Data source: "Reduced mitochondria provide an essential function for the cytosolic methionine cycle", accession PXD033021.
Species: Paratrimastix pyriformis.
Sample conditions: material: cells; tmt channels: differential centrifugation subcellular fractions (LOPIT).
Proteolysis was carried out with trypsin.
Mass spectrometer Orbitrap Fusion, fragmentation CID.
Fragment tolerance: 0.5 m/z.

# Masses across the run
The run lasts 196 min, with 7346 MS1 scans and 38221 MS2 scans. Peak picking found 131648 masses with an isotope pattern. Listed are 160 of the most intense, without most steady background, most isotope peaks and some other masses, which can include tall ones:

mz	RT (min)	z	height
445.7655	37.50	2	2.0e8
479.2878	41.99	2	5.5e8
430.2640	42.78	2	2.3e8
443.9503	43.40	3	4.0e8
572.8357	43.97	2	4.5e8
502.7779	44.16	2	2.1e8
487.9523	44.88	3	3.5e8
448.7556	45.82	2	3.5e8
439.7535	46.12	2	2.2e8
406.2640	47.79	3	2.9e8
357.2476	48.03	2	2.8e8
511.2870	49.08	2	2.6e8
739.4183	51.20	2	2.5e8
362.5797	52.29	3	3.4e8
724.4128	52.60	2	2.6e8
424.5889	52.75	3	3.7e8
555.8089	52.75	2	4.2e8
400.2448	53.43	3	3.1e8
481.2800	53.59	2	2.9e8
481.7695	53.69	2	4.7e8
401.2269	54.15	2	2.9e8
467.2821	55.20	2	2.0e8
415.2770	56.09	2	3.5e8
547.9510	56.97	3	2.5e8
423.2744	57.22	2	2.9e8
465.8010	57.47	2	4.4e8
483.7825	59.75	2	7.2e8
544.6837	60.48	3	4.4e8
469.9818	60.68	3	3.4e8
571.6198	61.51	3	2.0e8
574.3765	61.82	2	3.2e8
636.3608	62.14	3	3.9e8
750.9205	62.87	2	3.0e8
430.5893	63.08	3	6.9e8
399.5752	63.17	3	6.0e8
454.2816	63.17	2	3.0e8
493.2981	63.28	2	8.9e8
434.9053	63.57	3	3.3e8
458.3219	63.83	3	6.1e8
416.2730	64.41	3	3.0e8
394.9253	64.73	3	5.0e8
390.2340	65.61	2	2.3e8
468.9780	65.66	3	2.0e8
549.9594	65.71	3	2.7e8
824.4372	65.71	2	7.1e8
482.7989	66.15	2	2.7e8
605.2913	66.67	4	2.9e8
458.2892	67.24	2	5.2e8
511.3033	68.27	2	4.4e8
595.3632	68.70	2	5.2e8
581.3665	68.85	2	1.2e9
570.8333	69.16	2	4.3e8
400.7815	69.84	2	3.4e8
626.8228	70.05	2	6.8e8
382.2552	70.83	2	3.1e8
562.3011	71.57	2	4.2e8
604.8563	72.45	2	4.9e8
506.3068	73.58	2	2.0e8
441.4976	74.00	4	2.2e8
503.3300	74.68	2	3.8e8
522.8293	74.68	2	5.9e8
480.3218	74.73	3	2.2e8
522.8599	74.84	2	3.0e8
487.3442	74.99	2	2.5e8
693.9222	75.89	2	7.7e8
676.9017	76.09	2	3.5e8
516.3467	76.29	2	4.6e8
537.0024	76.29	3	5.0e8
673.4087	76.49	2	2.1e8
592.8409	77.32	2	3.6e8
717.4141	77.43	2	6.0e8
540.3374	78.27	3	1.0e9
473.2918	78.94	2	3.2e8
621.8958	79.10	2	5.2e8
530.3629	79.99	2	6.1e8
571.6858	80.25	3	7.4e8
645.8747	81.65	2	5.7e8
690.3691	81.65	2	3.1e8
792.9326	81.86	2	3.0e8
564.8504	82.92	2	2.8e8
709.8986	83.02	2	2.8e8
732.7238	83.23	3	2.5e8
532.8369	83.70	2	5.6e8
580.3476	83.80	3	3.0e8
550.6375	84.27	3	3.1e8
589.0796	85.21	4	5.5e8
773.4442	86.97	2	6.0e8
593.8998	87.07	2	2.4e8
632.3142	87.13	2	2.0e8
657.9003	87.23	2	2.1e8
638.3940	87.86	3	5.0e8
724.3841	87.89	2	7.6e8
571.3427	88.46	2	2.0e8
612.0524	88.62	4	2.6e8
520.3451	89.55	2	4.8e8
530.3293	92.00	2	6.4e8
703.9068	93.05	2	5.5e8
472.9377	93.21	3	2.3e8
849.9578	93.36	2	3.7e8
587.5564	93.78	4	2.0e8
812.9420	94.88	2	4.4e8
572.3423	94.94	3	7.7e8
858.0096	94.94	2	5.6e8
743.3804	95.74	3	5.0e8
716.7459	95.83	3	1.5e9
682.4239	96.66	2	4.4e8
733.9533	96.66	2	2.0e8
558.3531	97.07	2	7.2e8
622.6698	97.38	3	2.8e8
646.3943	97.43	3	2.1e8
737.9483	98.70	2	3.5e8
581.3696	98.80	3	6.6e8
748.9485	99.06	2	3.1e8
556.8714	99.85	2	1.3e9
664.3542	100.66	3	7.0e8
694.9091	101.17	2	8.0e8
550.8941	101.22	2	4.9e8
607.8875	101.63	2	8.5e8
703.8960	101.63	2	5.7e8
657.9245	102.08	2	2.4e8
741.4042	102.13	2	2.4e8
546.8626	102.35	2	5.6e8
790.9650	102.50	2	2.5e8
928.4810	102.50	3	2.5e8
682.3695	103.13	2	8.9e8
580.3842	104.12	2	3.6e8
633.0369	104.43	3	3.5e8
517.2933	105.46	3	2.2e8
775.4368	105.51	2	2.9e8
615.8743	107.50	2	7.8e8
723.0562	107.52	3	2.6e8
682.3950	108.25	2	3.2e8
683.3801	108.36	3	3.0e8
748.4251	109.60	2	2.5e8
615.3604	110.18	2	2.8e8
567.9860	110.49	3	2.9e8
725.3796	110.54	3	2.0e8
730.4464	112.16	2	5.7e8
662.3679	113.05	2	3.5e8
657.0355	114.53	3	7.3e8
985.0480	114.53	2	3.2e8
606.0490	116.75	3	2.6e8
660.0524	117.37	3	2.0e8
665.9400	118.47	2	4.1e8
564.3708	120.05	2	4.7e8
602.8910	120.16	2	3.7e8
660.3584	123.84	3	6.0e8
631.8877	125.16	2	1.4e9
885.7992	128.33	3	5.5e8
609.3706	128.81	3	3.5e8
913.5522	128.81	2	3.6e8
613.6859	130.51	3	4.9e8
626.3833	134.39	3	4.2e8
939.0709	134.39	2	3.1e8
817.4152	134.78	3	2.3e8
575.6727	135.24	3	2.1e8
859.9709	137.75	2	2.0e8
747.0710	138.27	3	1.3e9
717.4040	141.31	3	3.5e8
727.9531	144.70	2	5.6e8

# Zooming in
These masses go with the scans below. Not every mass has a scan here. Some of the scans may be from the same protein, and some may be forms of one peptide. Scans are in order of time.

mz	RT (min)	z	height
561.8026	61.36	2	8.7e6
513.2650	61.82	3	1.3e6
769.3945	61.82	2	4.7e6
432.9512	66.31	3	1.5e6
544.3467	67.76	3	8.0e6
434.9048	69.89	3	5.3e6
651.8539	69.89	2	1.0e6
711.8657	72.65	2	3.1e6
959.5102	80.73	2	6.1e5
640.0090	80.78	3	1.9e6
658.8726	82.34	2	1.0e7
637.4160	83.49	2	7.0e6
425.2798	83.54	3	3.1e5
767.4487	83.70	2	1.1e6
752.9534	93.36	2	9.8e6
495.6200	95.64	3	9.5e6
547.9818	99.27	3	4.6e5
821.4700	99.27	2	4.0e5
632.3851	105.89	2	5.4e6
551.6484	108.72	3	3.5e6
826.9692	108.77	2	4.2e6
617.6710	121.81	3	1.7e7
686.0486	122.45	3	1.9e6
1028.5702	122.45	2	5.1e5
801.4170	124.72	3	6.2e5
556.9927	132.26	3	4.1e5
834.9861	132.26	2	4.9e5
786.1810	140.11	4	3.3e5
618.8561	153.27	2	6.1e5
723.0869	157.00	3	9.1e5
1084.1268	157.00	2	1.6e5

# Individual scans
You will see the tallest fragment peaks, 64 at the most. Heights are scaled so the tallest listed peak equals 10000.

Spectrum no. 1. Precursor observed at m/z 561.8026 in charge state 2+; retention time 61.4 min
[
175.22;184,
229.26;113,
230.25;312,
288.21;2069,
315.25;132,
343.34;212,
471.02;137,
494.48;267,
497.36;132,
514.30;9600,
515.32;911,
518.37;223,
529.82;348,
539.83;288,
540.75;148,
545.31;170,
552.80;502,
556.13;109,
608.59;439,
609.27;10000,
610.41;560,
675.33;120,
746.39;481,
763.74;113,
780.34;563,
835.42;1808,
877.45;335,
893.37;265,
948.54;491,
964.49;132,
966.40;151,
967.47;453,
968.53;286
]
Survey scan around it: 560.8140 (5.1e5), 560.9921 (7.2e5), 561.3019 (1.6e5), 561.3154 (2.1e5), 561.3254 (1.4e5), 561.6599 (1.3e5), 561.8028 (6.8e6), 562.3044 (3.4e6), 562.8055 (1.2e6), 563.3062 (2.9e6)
Sequences that fit:
1. [+229.1629]-LTC[+57.0215]AAMAR (very likely)
2. [+229.1629]-LTAC[+57.0215]AMAR (long shot)
The order of two neighbouring residues is in doubt.
From: Leucine-rich repeat and WD repeat-containing protein 1 (PAPYR_3887, A0ABQ8UNY5)
Fragment annotation, taking the likeliest candidate: y1 = 175.22, a1 = 315.25, b1 = 343.34, precursor-H2O 2+ = 552.80, b5 = 746.39, y7 = 780.34, b6 = 877.45, b7 = 948.54

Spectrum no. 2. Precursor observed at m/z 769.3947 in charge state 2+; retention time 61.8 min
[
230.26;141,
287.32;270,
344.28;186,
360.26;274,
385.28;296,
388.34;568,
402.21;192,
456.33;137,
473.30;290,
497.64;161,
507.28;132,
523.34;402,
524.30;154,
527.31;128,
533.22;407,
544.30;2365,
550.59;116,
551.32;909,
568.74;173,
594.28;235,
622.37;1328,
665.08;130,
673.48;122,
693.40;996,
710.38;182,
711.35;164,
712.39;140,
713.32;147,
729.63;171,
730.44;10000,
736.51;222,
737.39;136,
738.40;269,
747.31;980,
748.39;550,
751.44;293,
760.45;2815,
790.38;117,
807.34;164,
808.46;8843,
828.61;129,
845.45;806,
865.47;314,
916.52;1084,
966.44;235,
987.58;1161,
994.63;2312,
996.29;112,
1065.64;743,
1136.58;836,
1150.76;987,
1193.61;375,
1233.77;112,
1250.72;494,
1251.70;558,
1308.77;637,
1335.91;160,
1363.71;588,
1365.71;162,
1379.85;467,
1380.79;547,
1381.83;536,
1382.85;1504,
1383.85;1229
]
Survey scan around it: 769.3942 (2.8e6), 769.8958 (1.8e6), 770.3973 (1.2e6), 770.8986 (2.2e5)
Sequences that fit:
1. [+229.1629]-GTYAADGEAAGGLR (near certain)
From: Transcription elongation factor SPT5 (PAPYR_9632, A0ABQ8U7U9)
Fragment annotation: b1 = 287.32, a2 = 360.26, y4-NH3 = 385.28, b2 = 388.34, y5 = 473.30, a3 = 523.34, b3-H2O = 533.22, y6 = 544.30, b3 = 551.32, a4 = 594.28, b4 = 622.37, b5 = 693.40, y8 = 730.44, precursor-H2O 2+ = 760.45, b6 = 808.46, y9 = 845.45, b7 = 865.47, y10 = 916.52, a8 = 966.44, y11 = 987.58, b8 = 994.63, b9 = 1065.64, b10 = 1136.58, y12 = 1150.76, b11 = 1193.61, b12 = 1250.72, y13 = 1251.70, b13 = 1363.71

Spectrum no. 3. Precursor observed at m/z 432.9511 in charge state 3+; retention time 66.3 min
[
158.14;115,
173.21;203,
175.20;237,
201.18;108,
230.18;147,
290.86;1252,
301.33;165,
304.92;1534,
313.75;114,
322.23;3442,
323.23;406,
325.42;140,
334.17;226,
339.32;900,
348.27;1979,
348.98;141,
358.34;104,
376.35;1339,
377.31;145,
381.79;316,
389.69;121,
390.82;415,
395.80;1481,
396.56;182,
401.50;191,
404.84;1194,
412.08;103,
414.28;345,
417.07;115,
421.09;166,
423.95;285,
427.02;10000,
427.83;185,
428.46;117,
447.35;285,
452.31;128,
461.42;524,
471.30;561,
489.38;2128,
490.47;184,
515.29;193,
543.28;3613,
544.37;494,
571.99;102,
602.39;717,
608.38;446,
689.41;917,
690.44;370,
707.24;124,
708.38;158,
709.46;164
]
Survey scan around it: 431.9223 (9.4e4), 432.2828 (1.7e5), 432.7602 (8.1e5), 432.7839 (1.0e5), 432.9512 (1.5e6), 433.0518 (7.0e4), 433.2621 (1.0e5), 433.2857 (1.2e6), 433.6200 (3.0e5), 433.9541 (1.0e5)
Sequences that fit:
1. [+229.1629]-QLHSLIK[+229.1629] (likely)
From: RNA polymerase II-associated factor 1 (PAPYR_7468, A0ABQ8UD46), if the peptide is right
Fragment annotation: b3 2+ = 304.92, b4-H2O 2+ = 339.32, b4 2+ = 348.27, y1 = 376.35, y1 13C = 377.31, b5-H2O 2+ = 395.80, b5 2+ or y5-H2O 2+ = 404.84, precursor-H2O 3+ = 427.02, y2 = 489.38, y2 13C = 490.47, y3 = 602.39, b3 = 608.38, y4 = 689.41, y4 13C = 690.44

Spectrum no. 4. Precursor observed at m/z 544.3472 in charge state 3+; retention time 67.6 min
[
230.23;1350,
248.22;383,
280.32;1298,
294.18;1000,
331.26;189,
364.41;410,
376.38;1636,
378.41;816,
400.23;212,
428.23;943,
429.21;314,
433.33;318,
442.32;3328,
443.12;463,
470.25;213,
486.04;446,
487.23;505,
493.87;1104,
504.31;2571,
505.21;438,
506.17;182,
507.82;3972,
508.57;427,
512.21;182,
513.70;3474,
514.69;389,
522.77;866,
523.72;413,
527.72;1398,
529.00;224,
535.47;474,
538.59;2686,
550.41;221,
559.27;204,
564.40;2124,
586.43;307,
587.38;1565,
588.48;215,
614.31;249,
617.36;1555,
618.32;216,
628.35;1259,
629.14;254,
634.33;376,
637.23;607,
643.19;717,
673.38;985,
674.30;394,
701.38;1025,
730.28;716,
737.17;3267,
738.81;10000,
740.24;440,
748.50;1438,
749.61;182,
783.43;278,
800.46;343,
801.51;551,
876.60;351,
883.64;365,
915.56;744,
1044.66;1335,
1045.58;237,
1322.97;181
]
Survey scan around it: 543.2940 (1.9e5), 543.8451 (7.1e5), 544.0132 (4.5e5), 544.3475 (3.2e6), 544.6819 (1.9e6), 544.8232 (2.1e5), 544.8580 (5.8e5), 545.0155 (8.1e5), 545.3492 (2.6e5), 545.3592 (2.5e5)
Sequences that fit:
1. [+229.1629]-K[+229.1629]PAQMLQK[+229.1629] (near certain)
From: Ribosomal protein L28 (PAPYR_7201, A0ABQ8UG46)
Fragment annotation: b1 2+ = 294.18, y1 = 376.38, b3 2+ = 378.41, b4-H2O 2+ = 433.33, b4 2+ = 442.32, y2-NH3 = 487.23, y2 = 504.31, y2 13C = 505.21, b5 2+ = 507.82, y7 2+ = 522.77, precursor-H2O 3+ = 538.59, b6 2+ = 564.40, b1 = 587.38, b1 13C = 588.48, y3 = 617.36, y3 13C = 618.32, b7 2+ = 628.35, y4 = 748.50, y4 13C = 749.61, y5 = 876.60, b4 = 883.64, y7 = 1044.66, y7 13C = 1045.58

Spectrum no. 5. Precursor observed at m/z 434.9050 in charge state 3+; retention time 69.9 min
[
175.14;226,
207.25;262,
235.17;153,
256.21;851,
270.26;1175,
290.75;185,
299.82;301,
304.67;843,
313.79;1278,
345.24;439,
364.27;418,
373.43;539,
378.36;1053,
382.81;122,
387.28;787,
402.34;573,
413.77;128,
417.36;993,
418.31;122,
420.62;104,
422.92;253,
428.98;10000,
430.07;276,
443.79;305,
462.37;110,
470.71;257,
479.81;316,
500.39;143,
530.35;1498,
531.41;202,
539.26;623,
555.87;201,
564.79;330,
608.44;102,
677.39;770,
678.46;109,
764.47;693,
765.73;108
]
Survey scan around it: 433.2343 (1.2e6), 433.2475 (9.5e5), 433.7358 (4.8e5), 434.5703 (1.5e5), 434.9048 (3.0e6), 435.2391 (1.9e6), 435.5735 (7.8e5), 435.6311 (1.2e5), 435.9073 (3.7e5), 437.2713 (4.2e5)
Sequences that fit:
1. [+229.1629]-DGHSFLIER (near certain)
From: Ribosomal protein L28 (PAPYR_7201, A0ABQ8UG46)
Fragment annotation: y1 = 175.14, b3 2+ = 270.26, b4-H2O 2+ = 304.67, b4 2+ = 313.79, b1 = 345.24, b5-H2O 2+ = 378.36, b5 2+ = 387.28, b2 = 402.34, y3 = 417.36, y3 13C = 418.31, precursor-H2O 3+ = 428.98, b6 2+ = 443.79, y8 2+ = 479.81, y4 = 530.35, y4 13C = 531.41, b3 = 539.26, b8-H2O 2+ = 555.87, b8 2+ = 564.79, y5 = 677.39, y5 13C = 678.46, y6 = 764.47

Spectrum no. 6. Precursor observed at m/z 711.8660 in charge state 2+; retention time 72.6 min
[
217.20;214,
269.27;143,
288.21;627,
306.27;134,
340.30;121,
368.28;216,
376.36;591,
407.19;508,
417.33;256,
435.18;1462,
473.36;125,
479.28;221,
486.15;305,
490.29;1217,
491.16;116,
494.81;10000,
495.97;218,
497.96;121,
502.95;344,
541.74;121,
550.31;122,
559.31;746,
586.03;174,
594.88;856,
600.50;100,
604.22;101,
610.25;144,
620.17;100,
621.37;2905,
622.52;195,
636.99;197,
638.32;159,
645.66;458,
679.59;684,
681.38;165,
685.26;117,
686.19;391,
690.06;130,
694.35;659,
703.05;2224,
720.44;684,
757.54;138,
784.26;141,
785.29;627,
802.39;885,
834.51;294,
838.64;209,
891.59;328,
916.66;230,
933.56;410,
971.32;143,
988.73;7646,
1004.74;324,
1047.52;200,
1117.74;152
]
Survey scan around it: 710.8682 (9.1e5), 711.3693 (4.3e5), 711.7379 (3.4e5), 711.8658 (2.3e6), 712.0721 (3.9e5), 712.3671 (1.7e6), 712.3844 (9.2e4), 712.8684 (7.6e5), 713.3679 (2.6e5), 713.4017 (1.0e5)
Sequences that fit:
1. FSAEPGNVMNK[+229.1629] (near certain)
From: Ribosomal protein L28 (PAPYR_7201, A0ABQ8UG46)
Fragment annotation: b2-H2O = 217.20, b3-H2O = 288.21, y1 = 376.36, a4 = 407.19, b4-H2O = 417.33, b4 = 435.18, y2 = 490.29, y2 13C = 491.16, y7 2+ = 494.81, y8 2+ = 559.31, y9 2+ = 594.88, y3 = 621.37, y3 13C = 622.52, precursor-H2O 2+ = 703.05, y4 = 720.44, b8-NH3 = 785.29, b8 = 802.39, y5 = 834.51, y6 = 891.59, b9 = 933.56, y7 = 988.73, b10 = 1047.52

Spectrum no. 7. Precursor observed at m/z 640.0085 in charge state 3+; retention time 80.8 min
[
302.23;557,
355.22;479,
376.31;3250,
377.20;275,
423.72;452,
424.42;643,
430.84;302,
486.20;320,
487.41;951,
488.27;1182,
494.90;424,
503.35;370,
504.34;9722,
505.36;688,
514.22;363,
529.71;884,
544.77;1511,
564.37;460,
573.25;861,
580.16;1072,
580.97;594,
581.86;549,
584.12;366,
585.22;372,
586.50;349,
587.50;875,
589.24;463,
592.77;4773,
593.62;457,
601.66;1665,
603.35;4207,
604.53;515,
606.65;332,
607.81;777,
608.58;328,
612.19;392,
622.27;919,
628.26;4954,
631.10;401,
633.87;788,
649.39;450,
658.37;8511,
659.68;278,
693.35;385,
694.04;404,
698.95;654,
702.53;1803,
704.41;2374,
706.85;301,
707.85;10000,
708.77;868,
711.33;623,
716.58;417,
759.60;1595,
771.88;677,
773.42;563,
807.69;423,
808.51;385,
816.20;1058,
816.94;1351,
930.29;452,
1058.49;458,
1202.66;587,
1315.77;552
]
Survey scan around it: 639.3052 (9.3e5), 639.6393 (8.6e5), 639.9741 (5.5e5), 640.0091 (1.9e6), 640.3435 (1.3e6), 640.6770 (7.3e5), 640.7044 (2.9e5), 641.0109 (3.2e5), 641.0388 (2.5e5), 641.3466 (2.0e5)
Sequences that fit:
1. [+229.1629]-NNMDPEQSGLVQK[+229.1629] (near certain)
From: Transcription elongation factor SPT5 (PAPYR_9632, A0ABQ8U7U9)
Fragment annotation: y3 2+ = 302.23, y1 = 376.31, y1 13C = 377.20, y6 2+ = 430.84, y2-NH3 = 487.41, y7 2+ = 494.90, y2 = 504.34, y2 13C = 505.36, b7 2+ = 529.71, b8 2+ = 573.25, b3 = 589.24, b9-H2O 2+ = 592.77, b9 2+ = 601.66, y3 = 603.35, y3 13C = 604.53, y9 2+ = 607.81, b10 2+ = 658.37, b4 = 704.41, b11 2+ = 707.85, y4 = 716.58, b12 2+ = 771.88, b6 = 930.29, b7 = 1058.49, b9 = 1202.66, b10 = 1315.77

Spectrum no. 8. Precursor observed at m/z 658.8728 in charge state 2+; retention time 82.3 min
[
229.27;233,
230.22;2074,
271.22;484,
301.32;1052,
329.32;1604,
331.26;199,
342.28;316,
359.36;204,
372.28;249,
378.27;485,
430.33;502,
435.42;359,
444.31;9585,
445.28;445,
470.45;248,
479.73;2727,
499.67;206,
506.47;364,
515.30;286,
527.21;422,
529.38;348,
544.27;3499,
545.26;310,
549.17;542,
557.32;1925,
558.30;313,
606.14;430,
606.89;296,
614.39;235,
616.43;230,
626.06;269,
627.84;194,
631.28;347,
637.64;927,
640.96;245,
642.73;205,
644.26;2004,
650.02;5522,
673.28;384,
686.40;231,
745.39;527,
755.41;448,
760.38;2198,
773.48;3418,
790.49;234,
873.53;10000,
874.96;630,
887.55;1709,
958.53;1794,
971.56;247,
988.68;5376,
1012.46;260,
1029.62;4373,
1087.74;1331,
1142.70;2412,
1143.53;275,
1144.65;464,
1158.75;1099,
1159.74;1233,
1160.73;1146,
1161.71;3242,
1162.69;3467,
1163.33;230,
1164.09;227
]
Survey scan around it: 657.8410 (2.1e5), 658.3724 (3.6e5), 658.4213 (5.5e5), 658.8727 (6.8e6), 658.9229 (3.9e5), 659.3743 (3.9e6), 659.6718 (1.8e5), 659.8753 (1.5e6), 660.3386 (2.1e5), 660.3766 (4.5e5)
Sequences that fit:
1. [+229.1629]-VDLSENAALR (near certain)
From: Leucine-rich repeat and WD repeat-containing protein 1 (PAPYR_3887, A0ABQ8UNY5)
Fragment annotation: y2-NH3 = 271.22, a1 = 301.32, b1 = 329.32, y3-NH3 = 342.28, y3 = 359.36, y4 = 430.33, b2 = 444.31, b2 13C = 445.28, a3 = 529.38, y5 = 544.27, y5 13C = 545.26, b3 = 557.32, b3 13C = 558.30, a4 = 616.43, b4 = 644.26, precursor-H2O 2+ = 650.02, b5-H2O = 755.41, y7 = 760.38, b5 = 773.48, y8 = 873.53, b6 = 887.55, b7 = 958.53, y9-NH3 = 971.56, y9 = 988.68, b8 = 1029.62, b9 = 1142.70, b9 13C = 1143.53

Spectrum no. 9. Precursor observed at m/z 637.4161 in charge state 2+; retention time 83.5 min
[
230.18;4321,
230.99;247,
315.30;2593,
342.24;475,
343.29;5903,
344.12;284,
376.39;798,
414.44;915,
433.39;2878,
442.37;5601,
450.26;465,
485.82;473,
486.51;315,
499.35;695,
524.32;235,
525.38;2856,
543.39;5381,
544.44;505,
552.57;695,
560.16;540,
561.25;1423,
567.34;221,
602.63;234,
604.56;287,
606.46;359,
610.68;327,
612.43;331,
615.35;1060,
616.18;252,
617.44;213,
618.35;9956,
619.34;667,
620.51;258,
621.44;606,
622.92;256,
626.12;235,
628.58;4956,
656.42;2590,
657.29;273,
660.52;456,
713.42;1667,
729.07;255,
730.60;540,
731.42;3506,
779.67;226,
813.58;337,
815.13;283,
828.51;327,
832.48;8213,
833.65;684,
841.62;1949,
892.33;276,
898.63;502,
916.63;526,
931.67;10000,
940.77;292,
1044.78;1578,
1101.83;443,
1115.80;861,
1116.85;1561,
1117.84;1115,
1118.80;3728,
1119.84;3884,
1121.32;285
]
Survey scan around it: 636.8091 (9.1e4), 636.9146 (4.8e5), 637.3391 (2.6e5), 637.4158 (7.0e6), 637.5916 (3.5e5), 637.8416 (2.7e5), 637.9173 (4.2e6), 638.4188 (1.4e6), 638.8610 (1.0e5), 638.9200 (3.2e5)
Sequences that fit:
1. [+229.1629]-IVTIGQGK[+229.1629] (near certain)
From: Leucine-rich repeat and WD repeat-containing protein 1 (PAPYR_3887, A0ABQ8UNY5)
Fragment annotation: a1 = 315.30, b1 = 343.29, y1 = 376.39, a2 = 414.44, y2 = 433.39, b2 = 442.37, b3-H2O = 525.38, b3 = 543.39, y3 = 561.25, y4 = 618.35, y4 13C = 619.34, precursor-H2O 2+ = 628.58, b4 = 656.42, b4 13C = 657.29, b5 = 713.42, y5 = 731.42, a6 = 813.58, y6 = 832.48, y6 13C = 833.65, b6 = 841.62, b7 = 898.63, y7 = 931.67

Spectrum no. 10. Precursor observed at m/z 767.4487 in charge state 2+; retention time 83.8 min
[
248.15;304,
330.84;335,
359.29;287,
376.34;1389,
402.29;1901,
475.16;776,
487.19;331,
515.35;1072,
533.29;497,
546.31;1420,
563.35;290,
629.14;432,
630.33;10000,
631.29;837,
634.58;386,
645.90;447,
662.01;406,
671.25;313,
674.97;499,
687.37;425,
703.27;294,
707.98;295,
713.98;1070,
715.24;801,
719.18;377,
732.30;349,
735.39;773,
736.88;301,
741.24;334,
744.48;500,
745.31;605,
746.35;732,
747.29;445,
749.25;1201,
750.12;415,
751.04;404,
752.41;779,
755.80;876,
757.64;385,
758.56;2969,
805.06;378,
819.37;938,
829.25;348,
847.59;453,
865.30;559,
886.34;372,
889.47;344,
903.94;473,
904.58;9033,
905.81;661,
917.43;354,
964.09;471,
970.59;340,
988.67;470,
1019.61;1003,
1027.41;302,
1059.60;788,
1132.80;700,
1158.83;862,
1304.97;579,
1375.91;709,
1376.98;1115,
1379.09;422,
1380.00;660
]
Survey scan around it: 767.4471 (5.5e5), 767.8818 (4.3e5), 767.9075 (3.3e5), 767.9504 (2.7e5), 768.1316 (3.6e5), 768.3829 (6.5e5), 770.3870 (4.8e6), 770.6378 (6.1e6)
Sequences that fit:
1. [+229.1629]-GDLN[+0.9840]GTTVAVK[+229.1629] (near certain)
From: Protein kinase domain-containing protein (PAPYR_8992, A0ABQ8U9H1)
Fragment annotation: y1-NH3 = 359.29, y1 = 376.34, b2 = 402.29, b3 = 515.35, y3 = 546.31, b4 = 630.33, b4 13C = 631.29, b5 = 687.37, precursor-H2O 2+ = 758.56, y6 = 847.59, b7 = 889.47, y7 = 904.58, b8-H2O = 970.59, b8 = 988.67, y8 = 1019.61, b9 = 1059.60, y9 = 1132.80, b10 = 1158.83

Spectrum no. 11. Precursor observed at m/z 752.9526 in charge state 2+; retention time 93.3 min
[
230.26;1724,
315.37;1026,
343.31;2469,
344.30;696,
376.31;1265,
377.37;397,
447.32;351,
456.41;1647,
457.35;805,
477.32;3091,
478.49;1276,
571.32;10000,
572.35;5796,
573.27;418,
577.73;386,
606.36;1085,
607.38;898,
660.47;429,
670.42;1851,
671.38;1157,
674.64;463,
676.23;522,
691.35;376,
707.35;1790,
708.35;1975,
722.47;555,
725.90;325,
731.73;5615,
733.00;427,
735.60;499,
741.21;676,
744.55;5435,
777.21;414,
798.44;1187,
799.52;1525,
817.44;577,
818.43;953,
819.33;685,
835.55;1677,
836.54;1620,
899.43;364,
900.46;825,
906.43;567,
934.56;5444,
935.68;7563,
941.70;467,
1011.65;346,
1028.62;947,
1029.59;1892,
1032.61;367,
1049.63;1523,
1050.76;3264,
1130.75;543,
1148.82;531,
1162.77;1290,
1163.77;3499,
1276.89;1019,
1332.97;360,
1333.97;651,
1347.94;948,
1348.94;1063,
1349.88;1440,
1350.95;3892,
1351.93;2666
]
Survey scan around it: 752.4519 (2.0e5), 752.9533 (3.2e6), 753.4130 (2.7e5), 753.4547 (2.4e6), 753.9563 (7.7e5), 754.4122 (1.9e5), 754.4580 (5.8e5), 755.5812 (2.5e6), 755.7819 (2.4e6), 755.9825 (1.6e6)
Sequences that fit:
1. [+229.1629]-LLDVQTETK[+229.1629] (near certain)
From: Leucine-rich repeat and WD repeat-containing protein 1 (PAPYR_3887, A0ABQ8UNY5)
Fragment annotation: a1 = 315.37, b1 = 343.31, y1 = 376.31, y1 13C = 377.37, b2 = 456.41, y2 = 477.32, y2 13C = 478.49, b3 = 571.32, y3 = 606.36, b4 = 670.42, y4 = 707.35, b5 = 798.44, y5-H2O = 817.44, y5-NH3 = 818.43, y5 = 835.55, b6 = 899.43, y6 = 934.56, b7-NH3 = 1011.65, b7 = 1028.62, y7-NH3 = 1032.61, y7 = 1049.63, y8 = 1162.77

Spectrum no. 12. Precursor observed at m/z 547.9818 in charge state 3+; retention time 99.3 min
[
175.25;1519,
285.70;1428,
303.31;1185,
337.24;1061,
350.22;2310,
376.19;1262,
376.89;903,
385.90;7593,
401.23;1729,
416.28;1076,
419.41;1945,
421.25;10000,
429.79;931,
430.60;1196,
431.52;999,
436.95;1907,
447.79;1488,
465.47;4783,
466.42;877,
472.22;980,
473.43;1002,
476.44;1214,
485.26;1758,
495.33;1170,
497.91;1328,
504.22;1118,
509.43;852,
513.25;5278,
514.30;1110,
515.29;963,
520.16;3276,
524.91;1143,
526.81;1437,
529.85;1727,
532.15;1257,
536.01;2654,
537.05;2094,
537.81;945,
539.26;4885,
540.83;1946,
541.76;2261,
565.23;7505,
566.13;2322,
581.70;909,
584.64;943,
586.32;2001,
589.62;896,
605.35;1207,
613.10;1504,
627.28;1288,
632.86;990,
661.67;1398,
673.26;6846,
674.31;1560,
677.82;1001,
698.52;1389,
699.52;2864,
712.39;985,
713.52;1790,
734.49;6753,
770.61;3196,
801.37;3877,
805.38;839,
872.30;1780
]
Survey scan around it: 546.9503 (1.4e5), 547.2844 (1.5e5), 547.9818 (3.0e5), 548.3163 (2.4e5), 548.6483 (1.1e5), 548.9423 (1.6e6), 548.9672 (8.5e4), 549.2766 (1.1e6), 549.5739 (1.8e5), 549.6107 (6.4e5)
Sequences that fit:
1. [+229.1629]-ALTALAAQC[+57.0215]PQLR (near certain)
From: Leucine-rich repeat and WD repeat-containing protein 1 (PAPYR_3887, A0ABQ8UNY5)
Fragment annotation: y5 2+ = 337.24, b6 2+ = 385.90, y6 2+ = 401.23, y3 = 416.28, b7 2+ = 421.25, y7 2+ = 436.95, y8 2+ = 472.22, b8 2+ = 485.26, y4 = 513.25, y4 13C = 514.30, b9 2+ = 565.23, b4 = 586.32, y5 = 673.26, y5 13C = 674.31, b11 2+ = 677.82, b12 2+ = 734.49, y6 = 801.37, y7 = 872.30

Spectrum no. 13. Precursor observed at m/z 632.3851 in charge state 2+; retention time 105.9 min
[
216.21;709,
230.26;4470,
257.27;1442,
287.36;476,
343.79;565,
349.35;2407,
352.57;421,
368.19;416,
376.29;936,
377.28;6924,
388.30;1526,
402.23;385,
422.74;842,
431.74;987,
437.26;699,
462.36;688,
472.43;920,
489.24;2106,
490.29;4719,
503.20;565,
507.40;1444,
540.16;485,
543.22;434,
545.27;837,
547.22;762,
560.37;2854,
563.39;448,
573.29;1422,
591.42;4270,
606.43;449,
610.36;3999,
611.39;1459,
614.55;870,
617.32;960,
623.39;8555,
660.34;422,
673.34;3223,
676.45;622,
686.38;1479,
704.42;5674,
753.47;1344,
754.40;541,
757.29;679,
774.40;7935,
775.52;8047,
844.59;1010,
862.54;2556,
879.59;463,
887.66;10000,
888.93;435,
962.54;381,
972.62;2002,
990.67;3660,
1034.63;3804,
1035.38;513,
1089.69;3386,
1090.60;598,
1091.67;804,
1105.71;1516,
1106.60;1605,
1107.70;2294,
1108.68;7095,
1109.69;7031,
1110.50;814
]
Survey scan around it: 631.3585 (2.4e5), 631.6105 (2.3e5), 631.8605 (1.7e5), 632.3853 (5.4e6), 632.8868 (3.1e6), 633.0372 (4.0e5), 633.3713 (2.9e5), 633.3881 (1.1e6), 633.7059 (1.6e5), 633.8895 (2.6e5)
Sequences that fit:
1. [+229.1629]-FLTLASQVR (near certain)
From: Leucine-rich repeat and WD repeat-containing protein 1 (PAPYR_3887, A0ABQ8UNY5)
Fragment annotation: y2-NH3 = 257.27, a1 = 349.35, b1 = 377.28, y3 = 402.23, a2 = 462.36, b2-H2O = 472.43, y4 = 489.24, b2 = 490.29, y5-NH3 = 543.22, y5 = 560.37, a3 = 563.39, b3-H2O = 573.29, b3 = 591.42, precursor-H2O 2+ = 623.39, y6 = 673.34, a4 = 676.45, b4-H2O = 686.38, b4 = 704.42, y7 = 774.40, b5 = 775.52, b6-H2O = 844.59, b6 = 862.54, y8 = 887.66, a7 = 962.54, b7-H2O = 972.62, b7 = 990.67, b8 = 1089.69, b8 13C = 1090.60

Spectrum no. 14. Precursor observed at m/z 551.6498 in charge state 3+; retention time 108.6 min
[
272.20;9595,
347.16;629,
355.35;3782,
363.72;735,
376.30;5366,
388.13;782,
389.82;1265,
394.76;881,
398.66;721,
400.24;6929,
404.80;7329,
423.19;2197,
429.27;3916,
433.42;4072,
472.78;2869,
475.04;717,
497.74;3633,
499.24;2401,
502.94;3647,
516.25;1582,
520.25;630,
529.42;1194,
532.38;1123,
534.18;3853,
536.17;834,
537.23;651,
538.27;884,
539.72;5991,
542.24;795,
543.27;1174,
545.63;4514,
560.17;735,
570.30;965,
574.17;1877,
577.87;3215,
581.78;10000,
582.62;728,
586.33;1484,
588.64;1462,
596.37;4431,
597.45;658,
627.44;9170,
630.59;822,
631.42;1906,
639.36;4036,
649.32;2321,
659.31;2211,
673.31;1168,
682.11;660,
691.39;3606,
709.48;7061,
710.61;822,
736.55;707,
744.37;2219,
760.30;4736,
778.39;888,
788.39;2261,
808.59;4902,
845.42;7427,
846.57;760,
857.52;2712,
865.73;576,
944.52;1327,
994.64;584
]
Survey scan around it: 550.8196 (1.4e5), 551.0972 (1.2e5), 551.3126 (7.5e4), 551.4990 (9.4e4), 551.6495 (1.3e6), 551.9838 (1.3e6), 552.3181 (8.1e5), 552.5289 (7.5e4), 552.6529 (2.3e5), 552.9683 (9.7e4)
Sequences that fit:
1. [+229.1629]-GPLVLVGEC[+57.0215]VQPR (near certain)
From: Leucine-rich repeat and WD repeat-containing protein 1 (PAPYR_3887, A0ABQ8UNY5)
Fragment annotation: y2 = 272.20, y6 2+ = 394.76, y3 = 400.24, b6 2+ = 404.80, y7 2+ = 423.19, b7 2+ = 433.42, y8 2+ = 472.78, b8 2+ = 497.74, y4 = 499.24, y9-H2O 2+ = 520.25, y9 2+ = 529.42, precursor-H2O 3+ = 545.63, b9 2+ = 577.87, b4 = 596.37, b4 13C = 597.45, b10 2+ = 627.44, y5 = 659.31, b11 2+ = 691.39, b5 = 709.48, b5 13C = 710.61, y6 = 788.39, b6 = 808.59, y7 = 845.42, y7 13C = 846.57, b7 = 865.73, y8 = 944.52, b8 = 994.64

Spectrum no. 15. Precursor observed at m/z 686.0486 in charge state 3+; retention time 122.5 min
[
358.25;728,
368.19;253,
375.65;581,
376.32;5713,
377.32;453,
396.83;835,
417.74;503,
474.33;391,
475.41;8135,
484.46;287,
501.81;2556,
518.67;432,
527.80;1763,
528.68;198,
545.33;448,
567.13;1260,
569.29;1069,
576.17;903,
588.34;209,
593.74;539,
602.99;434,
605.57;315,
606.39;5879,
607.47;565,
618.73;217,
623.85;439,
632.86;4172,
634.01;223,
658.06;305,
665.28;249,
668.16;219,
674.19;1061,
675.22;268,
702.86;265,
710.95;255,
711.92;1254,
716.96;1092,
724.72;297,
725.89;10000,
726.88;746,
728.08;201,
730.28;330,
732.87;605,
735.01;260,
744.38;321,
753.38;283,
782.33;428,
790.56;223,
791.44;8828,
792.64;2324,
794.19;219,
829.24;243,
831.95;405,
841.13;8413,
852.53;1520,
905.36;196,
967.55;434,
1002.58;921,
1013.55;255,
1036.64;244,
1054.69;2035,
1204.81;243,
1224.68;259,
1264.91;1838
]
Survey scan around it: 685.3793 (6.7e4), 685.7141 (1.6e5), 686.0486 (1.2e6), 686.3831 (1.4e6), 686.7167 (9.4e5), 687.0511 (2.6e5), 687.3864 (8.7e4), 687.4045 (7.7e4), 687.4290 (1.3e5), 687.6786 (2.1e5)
Sequences that fit:
1. [+229.1629]-QPNPSVDSPLWMVK[+229.1629] (near certain)
From: Transcription elongation factor SPT5 (PAPYR_9632, A0ABQ8U7U9)
Fragment annotation: b1 = 358.25, y1 = 376.32, y1 13C = 377.32, y4 2+ = 396.83, y2 = 475.41, b7 2+ = 484.46, y6 2+ = 501.81, b8 2+ = 527.80, y7 2+ = 545.33, b3 = 569.29, b9 2+ = 576.17, y8 2+ = 602.99, y3 = 606.39, y3 13C = 607.47, b10-H2O 2+ = 623.85, b10 2+ = 632.86, b11-H2O 2+ = 716.96, b11 2+ = 725.89, y11 2+ = 744.38, b5 = 753.38, b12 2+ = 791.44, b13-H2O 2+ = 831.95, b13 2+ = 841.13, b6 = 852.53, b7 = 967.55, y6 = 1002.58, b8 = 1054.69, y8 = 1204.81, b10 = 1264.91

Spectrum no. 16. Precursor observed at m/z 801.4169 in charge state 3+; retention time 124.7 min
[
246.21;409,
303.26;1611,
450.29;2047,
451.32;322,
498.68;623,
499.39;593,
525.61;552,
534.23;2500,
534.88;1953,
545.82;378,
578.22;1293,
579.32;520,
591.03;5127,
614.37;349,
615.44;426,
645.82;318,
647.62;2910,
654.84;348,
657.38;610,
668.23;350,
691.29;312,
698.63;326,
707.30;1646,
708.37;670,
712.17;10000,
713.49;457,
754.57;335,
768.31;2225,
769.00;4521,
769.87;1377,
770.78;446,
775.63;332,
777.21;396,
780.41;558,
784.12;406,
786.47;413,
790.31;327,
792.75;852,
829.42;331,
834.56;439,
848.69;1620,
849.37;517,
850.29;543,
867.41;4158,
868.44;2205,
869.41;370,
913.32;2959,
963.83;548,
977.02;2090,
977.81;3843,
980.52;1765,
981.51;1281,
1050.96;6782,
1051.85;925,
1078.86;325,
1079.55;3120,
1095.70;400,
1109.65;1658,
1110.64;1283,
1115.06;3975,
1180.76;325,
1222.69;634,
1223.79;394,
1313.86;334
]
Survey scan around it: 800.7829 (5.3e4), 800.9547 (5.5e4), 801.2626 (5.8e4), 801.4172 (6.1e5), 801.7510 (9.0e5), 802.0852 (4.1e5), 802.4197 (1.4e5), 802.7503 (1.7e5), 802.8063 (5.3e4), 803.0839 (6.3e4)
Sequences that fit:
1. [+229.1629]-HTALTDQALLELC[+57.0215]EQFGAR (near certain)
From: Leucine-rich repeat and WD repeat-containing protein 1 (PAPYR_3887, A0ABQ8UNY5)
Fragment annotation: y2 = 246.21, y3 = 303.26, y4 = 450.29, y4 13C = 451.32, b8 2+ = 534.23, y5 = 578.22, y5 13C = 579.32, b9 2+ = 591.03, b10 2+ = 647.62, y6 = 707.30, y6 13C = 708.37, b11 2+ = 712.17, y13 2+ or b12 2+ = 768.31, b13 2+ = 848.69, y7-H2O = 849.37, y7 = 867.41, b14 2+ = 913.32, b15 2+ = 977.02, y8 = 980.52, y8 13C = 981.51, b16 2+ = 1050.96, y9 = 1109.65, y9 13C = 1110.64, b18 2+ = 1115.06, b9 = 1180.76, y10 = 1222.69, y10 13C = 1223.79

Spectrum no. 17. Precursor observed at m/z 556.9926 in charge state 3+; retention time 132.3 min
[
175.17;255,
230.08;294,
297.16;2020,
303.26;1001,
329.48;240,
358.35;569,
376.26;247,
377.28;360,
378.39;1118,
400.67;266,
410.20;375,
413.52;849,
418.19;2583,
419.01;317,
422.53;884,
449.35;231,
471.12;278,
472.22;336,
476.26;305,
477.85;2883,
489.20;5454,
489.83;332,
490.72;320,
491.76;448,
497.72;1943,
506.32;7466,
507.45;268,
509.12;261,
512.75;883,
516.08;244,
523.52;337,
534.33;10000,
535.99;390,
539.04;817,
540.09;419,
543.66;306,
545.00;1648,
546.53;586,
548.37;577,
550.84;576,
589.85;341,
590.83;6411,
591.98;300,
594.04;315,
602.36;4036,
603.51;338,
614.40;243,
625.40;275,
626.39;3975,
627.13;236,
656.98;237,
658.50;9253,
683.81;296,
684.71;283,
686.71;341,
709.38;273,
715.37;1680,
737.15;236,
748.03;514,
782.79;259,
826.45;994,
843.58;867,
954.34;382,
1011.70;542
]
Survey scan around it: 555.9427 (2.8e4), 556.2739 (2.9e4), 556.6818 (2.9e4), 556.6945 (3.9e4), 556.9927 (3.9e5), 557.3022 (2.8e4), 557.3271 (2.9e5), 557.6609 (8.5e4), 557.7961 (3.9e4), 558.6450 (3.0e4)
Sequences that fit:
1. [+229.1629]-FPAIPAQLLADQR (near certain)
From: DOCK family protein (PAPYR_8545, A0ABQ8UEL1)
Fragment annotation: y1 = 175.17, y2 = 303.26, y6 2+ = 358.35, b1 = 377.28, b5 2+ = 378.39, y3 = 418.19, y3 13C = 419.01, y7 2+ = 422.53, y4-NH3 = 472.22, b7 2+ = 477.85, y4 = 489.20, y9-NH3 2+ or y9-H2O 2+ = 497.72, y9 2+ = 506.32, b8 2+ = 534.33, b9 2+ = 590.83, y5 = 602.36, y5 13C = 603.51, b10 2+ = 626.39, b4 = 658.50, y6 = 715.37, b12 2+ = 748.03, b6 = 826.45, y7 = 843.58

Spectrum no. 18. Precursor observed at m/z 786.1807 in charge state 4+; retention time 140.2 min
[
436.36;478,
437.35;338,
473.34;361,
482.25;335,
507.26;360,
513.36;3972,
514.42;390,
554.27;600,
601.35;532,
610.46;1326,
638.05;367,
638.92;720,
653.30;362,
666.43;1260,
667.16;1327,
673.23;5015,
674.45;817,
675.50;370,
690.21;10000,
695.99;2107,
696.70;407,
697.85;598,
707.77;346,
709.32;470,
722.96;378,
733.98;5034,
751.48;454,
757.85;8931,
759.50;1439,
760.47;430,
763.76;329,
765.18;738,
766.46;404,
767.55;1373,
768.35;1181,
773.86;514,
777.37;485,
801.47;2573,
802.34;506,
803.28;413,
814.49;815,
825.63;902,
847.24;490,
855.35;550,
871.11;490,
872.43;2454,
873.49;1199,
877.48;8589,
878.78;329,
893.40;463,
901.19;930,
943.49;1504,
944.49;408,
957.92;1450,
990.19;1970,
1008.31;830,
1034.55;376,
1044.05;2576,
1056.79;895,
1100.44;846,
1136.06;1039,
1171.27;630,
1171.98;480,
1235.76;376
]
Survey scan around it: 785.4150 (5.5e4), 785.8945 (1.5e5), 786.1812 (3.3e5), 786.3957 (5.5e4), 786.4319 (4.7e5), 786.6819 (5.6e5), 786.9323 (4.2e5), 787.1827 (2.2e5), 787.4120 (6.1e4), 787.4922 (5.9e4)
Against scan 12, the neutral mass is about 1499.77 Da heavier. Recurring here: that scan's y4, y5, y6 and y7. Moved by the same mass, divided by the ion's charge: that scan's b6 2+ to 1136.06 (b18 2+ here), b7 2+ to 1171.27 (b19 2+ here).
Sequences that fit:
1. [+229.1629]-MDGGEMLLQK[+229.1629]PAALTALAAQC[+57.0215]PQLR (very likely)
From: Leucine-rich repeat and WD repeat-containing protein 1 (PAPYR_3887, A0ABQ8UNY5)
Fragment annotation: y4 = 513.36, y4 13C = 514.42, y5 = 673.23, y6 = 801.47, y6 13C = 802.34, y7 = 872.43, y7 13C = 873.49, b13 2+ = 901.19, y8 = 943.49, y8 13C = 944.49, b14 2+ = 957.92, b15 2+ = 1008.31, b16 2+ = 1044.05, b17 2+ = 1100.44, b18 2+ = 1136.06, b19 2+ = 1171.27

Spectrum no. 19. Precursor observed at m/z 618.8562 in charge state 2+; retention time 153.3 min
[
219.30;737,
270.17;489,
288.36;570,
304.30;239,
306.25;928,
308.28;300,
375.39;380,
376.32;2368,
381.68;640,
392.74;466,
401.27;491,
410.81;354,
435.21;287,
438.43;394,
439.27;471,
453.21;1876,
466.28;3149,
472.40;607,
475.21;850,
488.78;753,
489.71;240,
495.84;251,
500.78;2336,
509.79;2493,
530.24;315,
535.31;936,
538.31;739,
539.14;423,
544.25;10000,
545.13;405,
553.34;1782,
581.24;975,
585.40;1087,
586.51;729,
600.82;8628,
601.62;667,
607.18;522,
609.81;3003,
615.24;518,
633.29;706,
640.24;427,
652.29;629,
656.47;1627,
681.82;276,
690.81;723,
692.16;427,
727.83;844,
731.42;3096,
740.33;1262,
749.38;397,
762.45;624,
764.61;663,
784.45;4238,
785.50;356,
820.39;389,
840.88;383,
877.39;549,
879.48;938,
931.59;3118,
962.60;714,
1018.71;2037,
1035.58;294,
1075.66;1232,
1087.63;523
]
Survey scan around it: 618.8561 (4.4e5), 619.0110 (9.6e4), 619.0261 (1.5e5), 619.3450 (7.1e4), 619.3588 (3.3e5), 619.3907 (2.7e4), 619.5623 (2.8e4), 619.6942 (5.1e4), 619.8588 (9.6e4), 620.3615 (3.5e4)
Sequences that fit:
1. [+229.1629]-ELLAQFSSL (near certain)
From: Transcription elongation factor SPT5 (PAPYR_9632, A0ABQ8U7U9)
Fragment annotation: y2 = 219.30, y3 = 306.25, y4-H2O = 435.21, y4 = 453.21, b2 = 472.40, y5 = 581.24, b3 = 585.40, precursor-H2O 2+ = 609.81, y6 = 652.29, b4 = 656.47, b5 = 784.45, b5 13C = 785.50, b6 = 931.59, b7 = 1018.71, b8-H2O = 1087.63

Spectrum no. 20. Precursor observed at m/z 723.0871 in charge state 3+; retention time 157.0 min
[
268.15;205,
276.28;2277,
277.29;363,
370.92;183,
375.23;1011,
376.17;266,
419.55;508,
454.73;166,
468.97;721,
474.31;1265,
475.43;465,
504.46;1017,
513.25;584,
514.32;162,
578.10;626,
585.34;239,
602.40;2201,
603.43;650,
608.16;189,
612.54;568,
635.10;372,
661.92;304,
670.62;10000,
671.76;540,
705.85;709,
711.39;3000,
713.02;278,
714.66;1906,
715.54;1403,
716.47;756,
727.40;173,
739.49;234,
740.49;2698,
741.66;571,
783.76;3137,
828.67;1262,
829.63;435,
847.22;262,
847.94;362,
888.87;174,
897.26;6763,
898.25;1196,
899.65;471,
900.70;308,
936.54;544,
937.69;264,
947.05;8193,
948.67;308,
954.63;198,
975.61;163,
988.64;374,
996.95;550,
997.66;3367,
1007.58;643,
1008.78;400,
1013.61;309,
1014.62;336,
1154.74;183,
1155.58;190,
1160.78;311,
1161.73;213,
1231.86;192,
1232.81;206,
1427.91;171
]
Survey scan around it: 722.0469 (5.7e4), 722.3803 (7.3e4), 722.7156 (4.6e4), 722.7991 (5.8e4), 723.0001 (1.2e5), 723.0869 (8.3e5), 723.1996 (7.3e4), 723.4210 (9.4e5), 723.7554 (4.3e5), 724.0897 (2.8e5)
Sequences that fit:
1. [+229.1629]-GPEVQPVAFNALLQVVTR (near certain)
From: DOCK family protein (PAPYR_8545, A0ABQ8UEL1)
Fragment annotation: y2 = 276.28, y3 = 375.23, y3 13C = 376.17, y4 = 474.31, y4 13C = 475.43, b8 2+ = 504.46, b3 = 513.25, b3 13C = 514.32, b9 2+ = 578.10, y5-NH3 = 585.34, y5 = 602.40, y5 13C = 603.43, b4 = 612.54, b10 2+ = 635.10, b11 2+ = 670.62, y13 2+ = 714.66, b5 = 740.49, b5 13C = 741.66, b13 2+ = 783.76, y7 = 828.67, y7 13C = 829.63, b15 2+ = 897.26, y8 = 899.65, y8 13C = 900.70, b7 = 936.54, b8 = 1007.58, b8 13C = 1008.78, y9 = 1013.61, b9 = 1154.74, y10 = 1160.78, y10 13C = 1161.73, y11 = 1231.86, y13 = 1427.91

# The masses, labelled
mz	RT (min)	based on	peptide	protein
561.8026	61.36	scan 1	[+229.1629]-LTC[+57.0215]AAMAR	Leucine-rich repeat and WD repeat-containing protein 1 (A0ABQ8UNY5)
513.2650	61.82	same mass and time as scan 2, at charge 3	[+229.1629]-GTYAADGEAAGGLR	Transcription elongation factor SPT5 (A0ABQ8U7U9)
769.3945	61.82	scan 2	[+229.1629]-GTYAADGEAAGGLR	Transcription elongation factor SPT5 (A0ABQ8U7U9)
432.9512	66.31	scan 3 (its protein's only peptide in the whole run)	[+229.1629]-QLHSLIK[+229.1629] (uncertain)	RNA polymerase II-associated factor 1 (A0ABQ8UD46), if the peptide is right (rests on one peptide)
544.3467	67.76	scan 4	[+229.1629]-K[+229.1629]PAQMLQK[+229.1629]	Ribosomal protein L28 (A0ABQ8UG46)
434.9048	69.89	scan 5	[+229.1629]-DGHSFLIER	Ribosomal protein L28 (A0ABQ8UG46)
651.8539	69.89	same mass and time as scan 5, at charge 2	[+229.1629]-DGHSFLIER	Ribosomal protein L28 (A0ABQ8UG46)
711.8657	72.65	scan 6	FSAEPGNVMNK[+229.1629]	Ribosomal protein L28 (A0ABQ8UG46)
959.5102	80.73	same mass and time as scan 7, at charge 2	[+229.1629]-NNMDPEQSGLVQK[+229.1629]	Transcription elongation factor SPT5 (A0ABQ8U7U9)
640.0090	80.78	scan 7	[+229.1629]-NNMDPEQSGLVQK[+229.1629]	Transcription elongation factor SPT5 (A0ABQ8U7U9)
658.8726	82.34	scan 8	[+229.1629]-VDLSENAALR	Leucine-rich repeat and WD repeat-containing protein 1 (A0ABQ8UNY5)
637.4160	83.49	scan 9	[+229.1629]-IVTIGQGK[+229.1629]	Leucine-rich repeat and WD repeat-containing protein 1 (A0ABQ8UNY5)
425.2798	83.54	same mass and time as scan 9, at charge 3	[+229.1629]-IVTIGQGK[+229.1629]	Leucine-rich repeat and WD repeat-containing protein 1 (A0ABQ8UNY5)
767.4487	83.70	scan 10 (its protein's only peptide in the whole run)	[+229.1629]-GDLN[+0.9840]GTTVAVK[+229.1629]	Protein kinase domain-containing protein (A0ABQ8U9H1) (rests on one peptide)
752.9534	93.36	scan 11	[+229.1629]-LLDVQTETK[+229.1629]	Leucine-rich repeat and WD repeat-containing protein 1 (A0ABQ8UNY5)
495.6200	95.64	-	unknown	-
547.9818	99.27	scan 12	[+229.1629]-ALTALAAQC[+57.0215]PQLR	Leucine-rich repeat and WD repeat-containing protein 1 (A0ABQ8UNY5)
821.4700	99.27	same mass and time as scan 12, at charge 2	[+229.1629]-ALTALAAQC[+57.0215]PQLR	Leucine-rich repeat and WD repeat-containing protein 1 (A0ABQ8UNY5)
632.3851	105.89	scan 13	[+229.1629]-FLTLASQVR	Leucine-rich repeat and WD repeat-containing protein 1 (A0ABQ8UNY5)
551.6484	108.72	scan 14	[+229.1629]-GPLVLVGEC[+57.0215]VQPR	Leucine-rich repeat and WD repeat-containing protein 1 (A0ABQ8UNY5)
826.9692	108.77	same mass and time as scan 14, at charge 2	[+229.1629]-GPLVLVGEC[+57.0215]VQPR	Leucine-rich repeat and WD repeat-containing protein 1 (A0ABQ8UNY5)
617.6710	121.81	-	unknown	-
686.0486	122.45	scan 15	[+229.1629]-QPNPSVDSPLWMVK[+229.1629]	Transcription elongation factor SPT5 (A0ABQ8U7U9)
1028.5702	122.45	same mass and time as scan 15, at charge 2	[+229.1629]-QPNPSVDSPLWMVK[+229.1629]	Transcription elongation factor SPT5 (A0ABQ8U7U9)
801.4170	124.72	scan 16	[+229.1629]-HTALTDQALLELC[+57.0215]EQFGAR	Leucine-rich repeat and WD repeat-containing protein 1 (A0ABQ8UNY5)
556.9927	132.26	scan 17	[+229.1629]-FPAIPAQLLADQR	DOCK family protein (A0ABQ8UEL1)
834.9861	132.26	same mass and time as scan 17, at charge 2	[+229.1629]-FPAIPAQLLADQR	DOCK family protein (A0ABQ8UEL1)
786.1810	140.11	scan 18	[+229.1629]-MDGGEMLLQK[+229.1629]PAALTALAAQC[+57.0215]PQLR	Leucine-rich repeat and WD repeat-containing protein 1 (A0ABQ8UNY5)
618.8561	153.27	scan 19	[+229.1629]-ELLAQFSSL	Transcription elongation factor SPT5 (A0ABQ8U7U9)
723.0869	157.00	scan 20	[+229.1629]-GPEVQPVAFNALLQVVTR	DOCK family protein (A0ABQ8UEL1)
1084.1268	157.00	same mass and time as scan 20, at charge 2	[+229.1629]-GPEVQPVAFNALLQVVTR	DOCK family protein (A0ABQ8UEL1)

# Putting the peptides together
- Scans 1, 8, 9, 11, 12, 13, 14, 16 and 18: 9 peptides of Leucine-rich repeat and WD repeat-containing protein 1 (PAPYR_3887, A0ABQ8UNY5). These scans cover residues 73-89, 412-424, 430-437, 514-522, 580-604, 857-866 and 900-918 of its 1120 residues.
- Scans 2, 7, 15 and 19: 4 peptides of Transcription elongation factor SPT5 (PAPYR_9632, A0ABQ8U7U9). These scans cover residues 83-96, 100-113, 416-424 and 652-664 of its 1133 residues.
- Scans 4, 5 and 6: 3 peptides of Ribosomal protein L28 (PAPYR_7201, A0ABQ8UG46). These scans cover residues 12-20, 25-35 and 74-81 of its 130 residues.
- Scans 17 and 20: 2 peptides of DOCK family protein (PAPYR_8545, A0ABQ8UEL1). These scans cover residues 417-434 and 650-662 of its 1023 residues.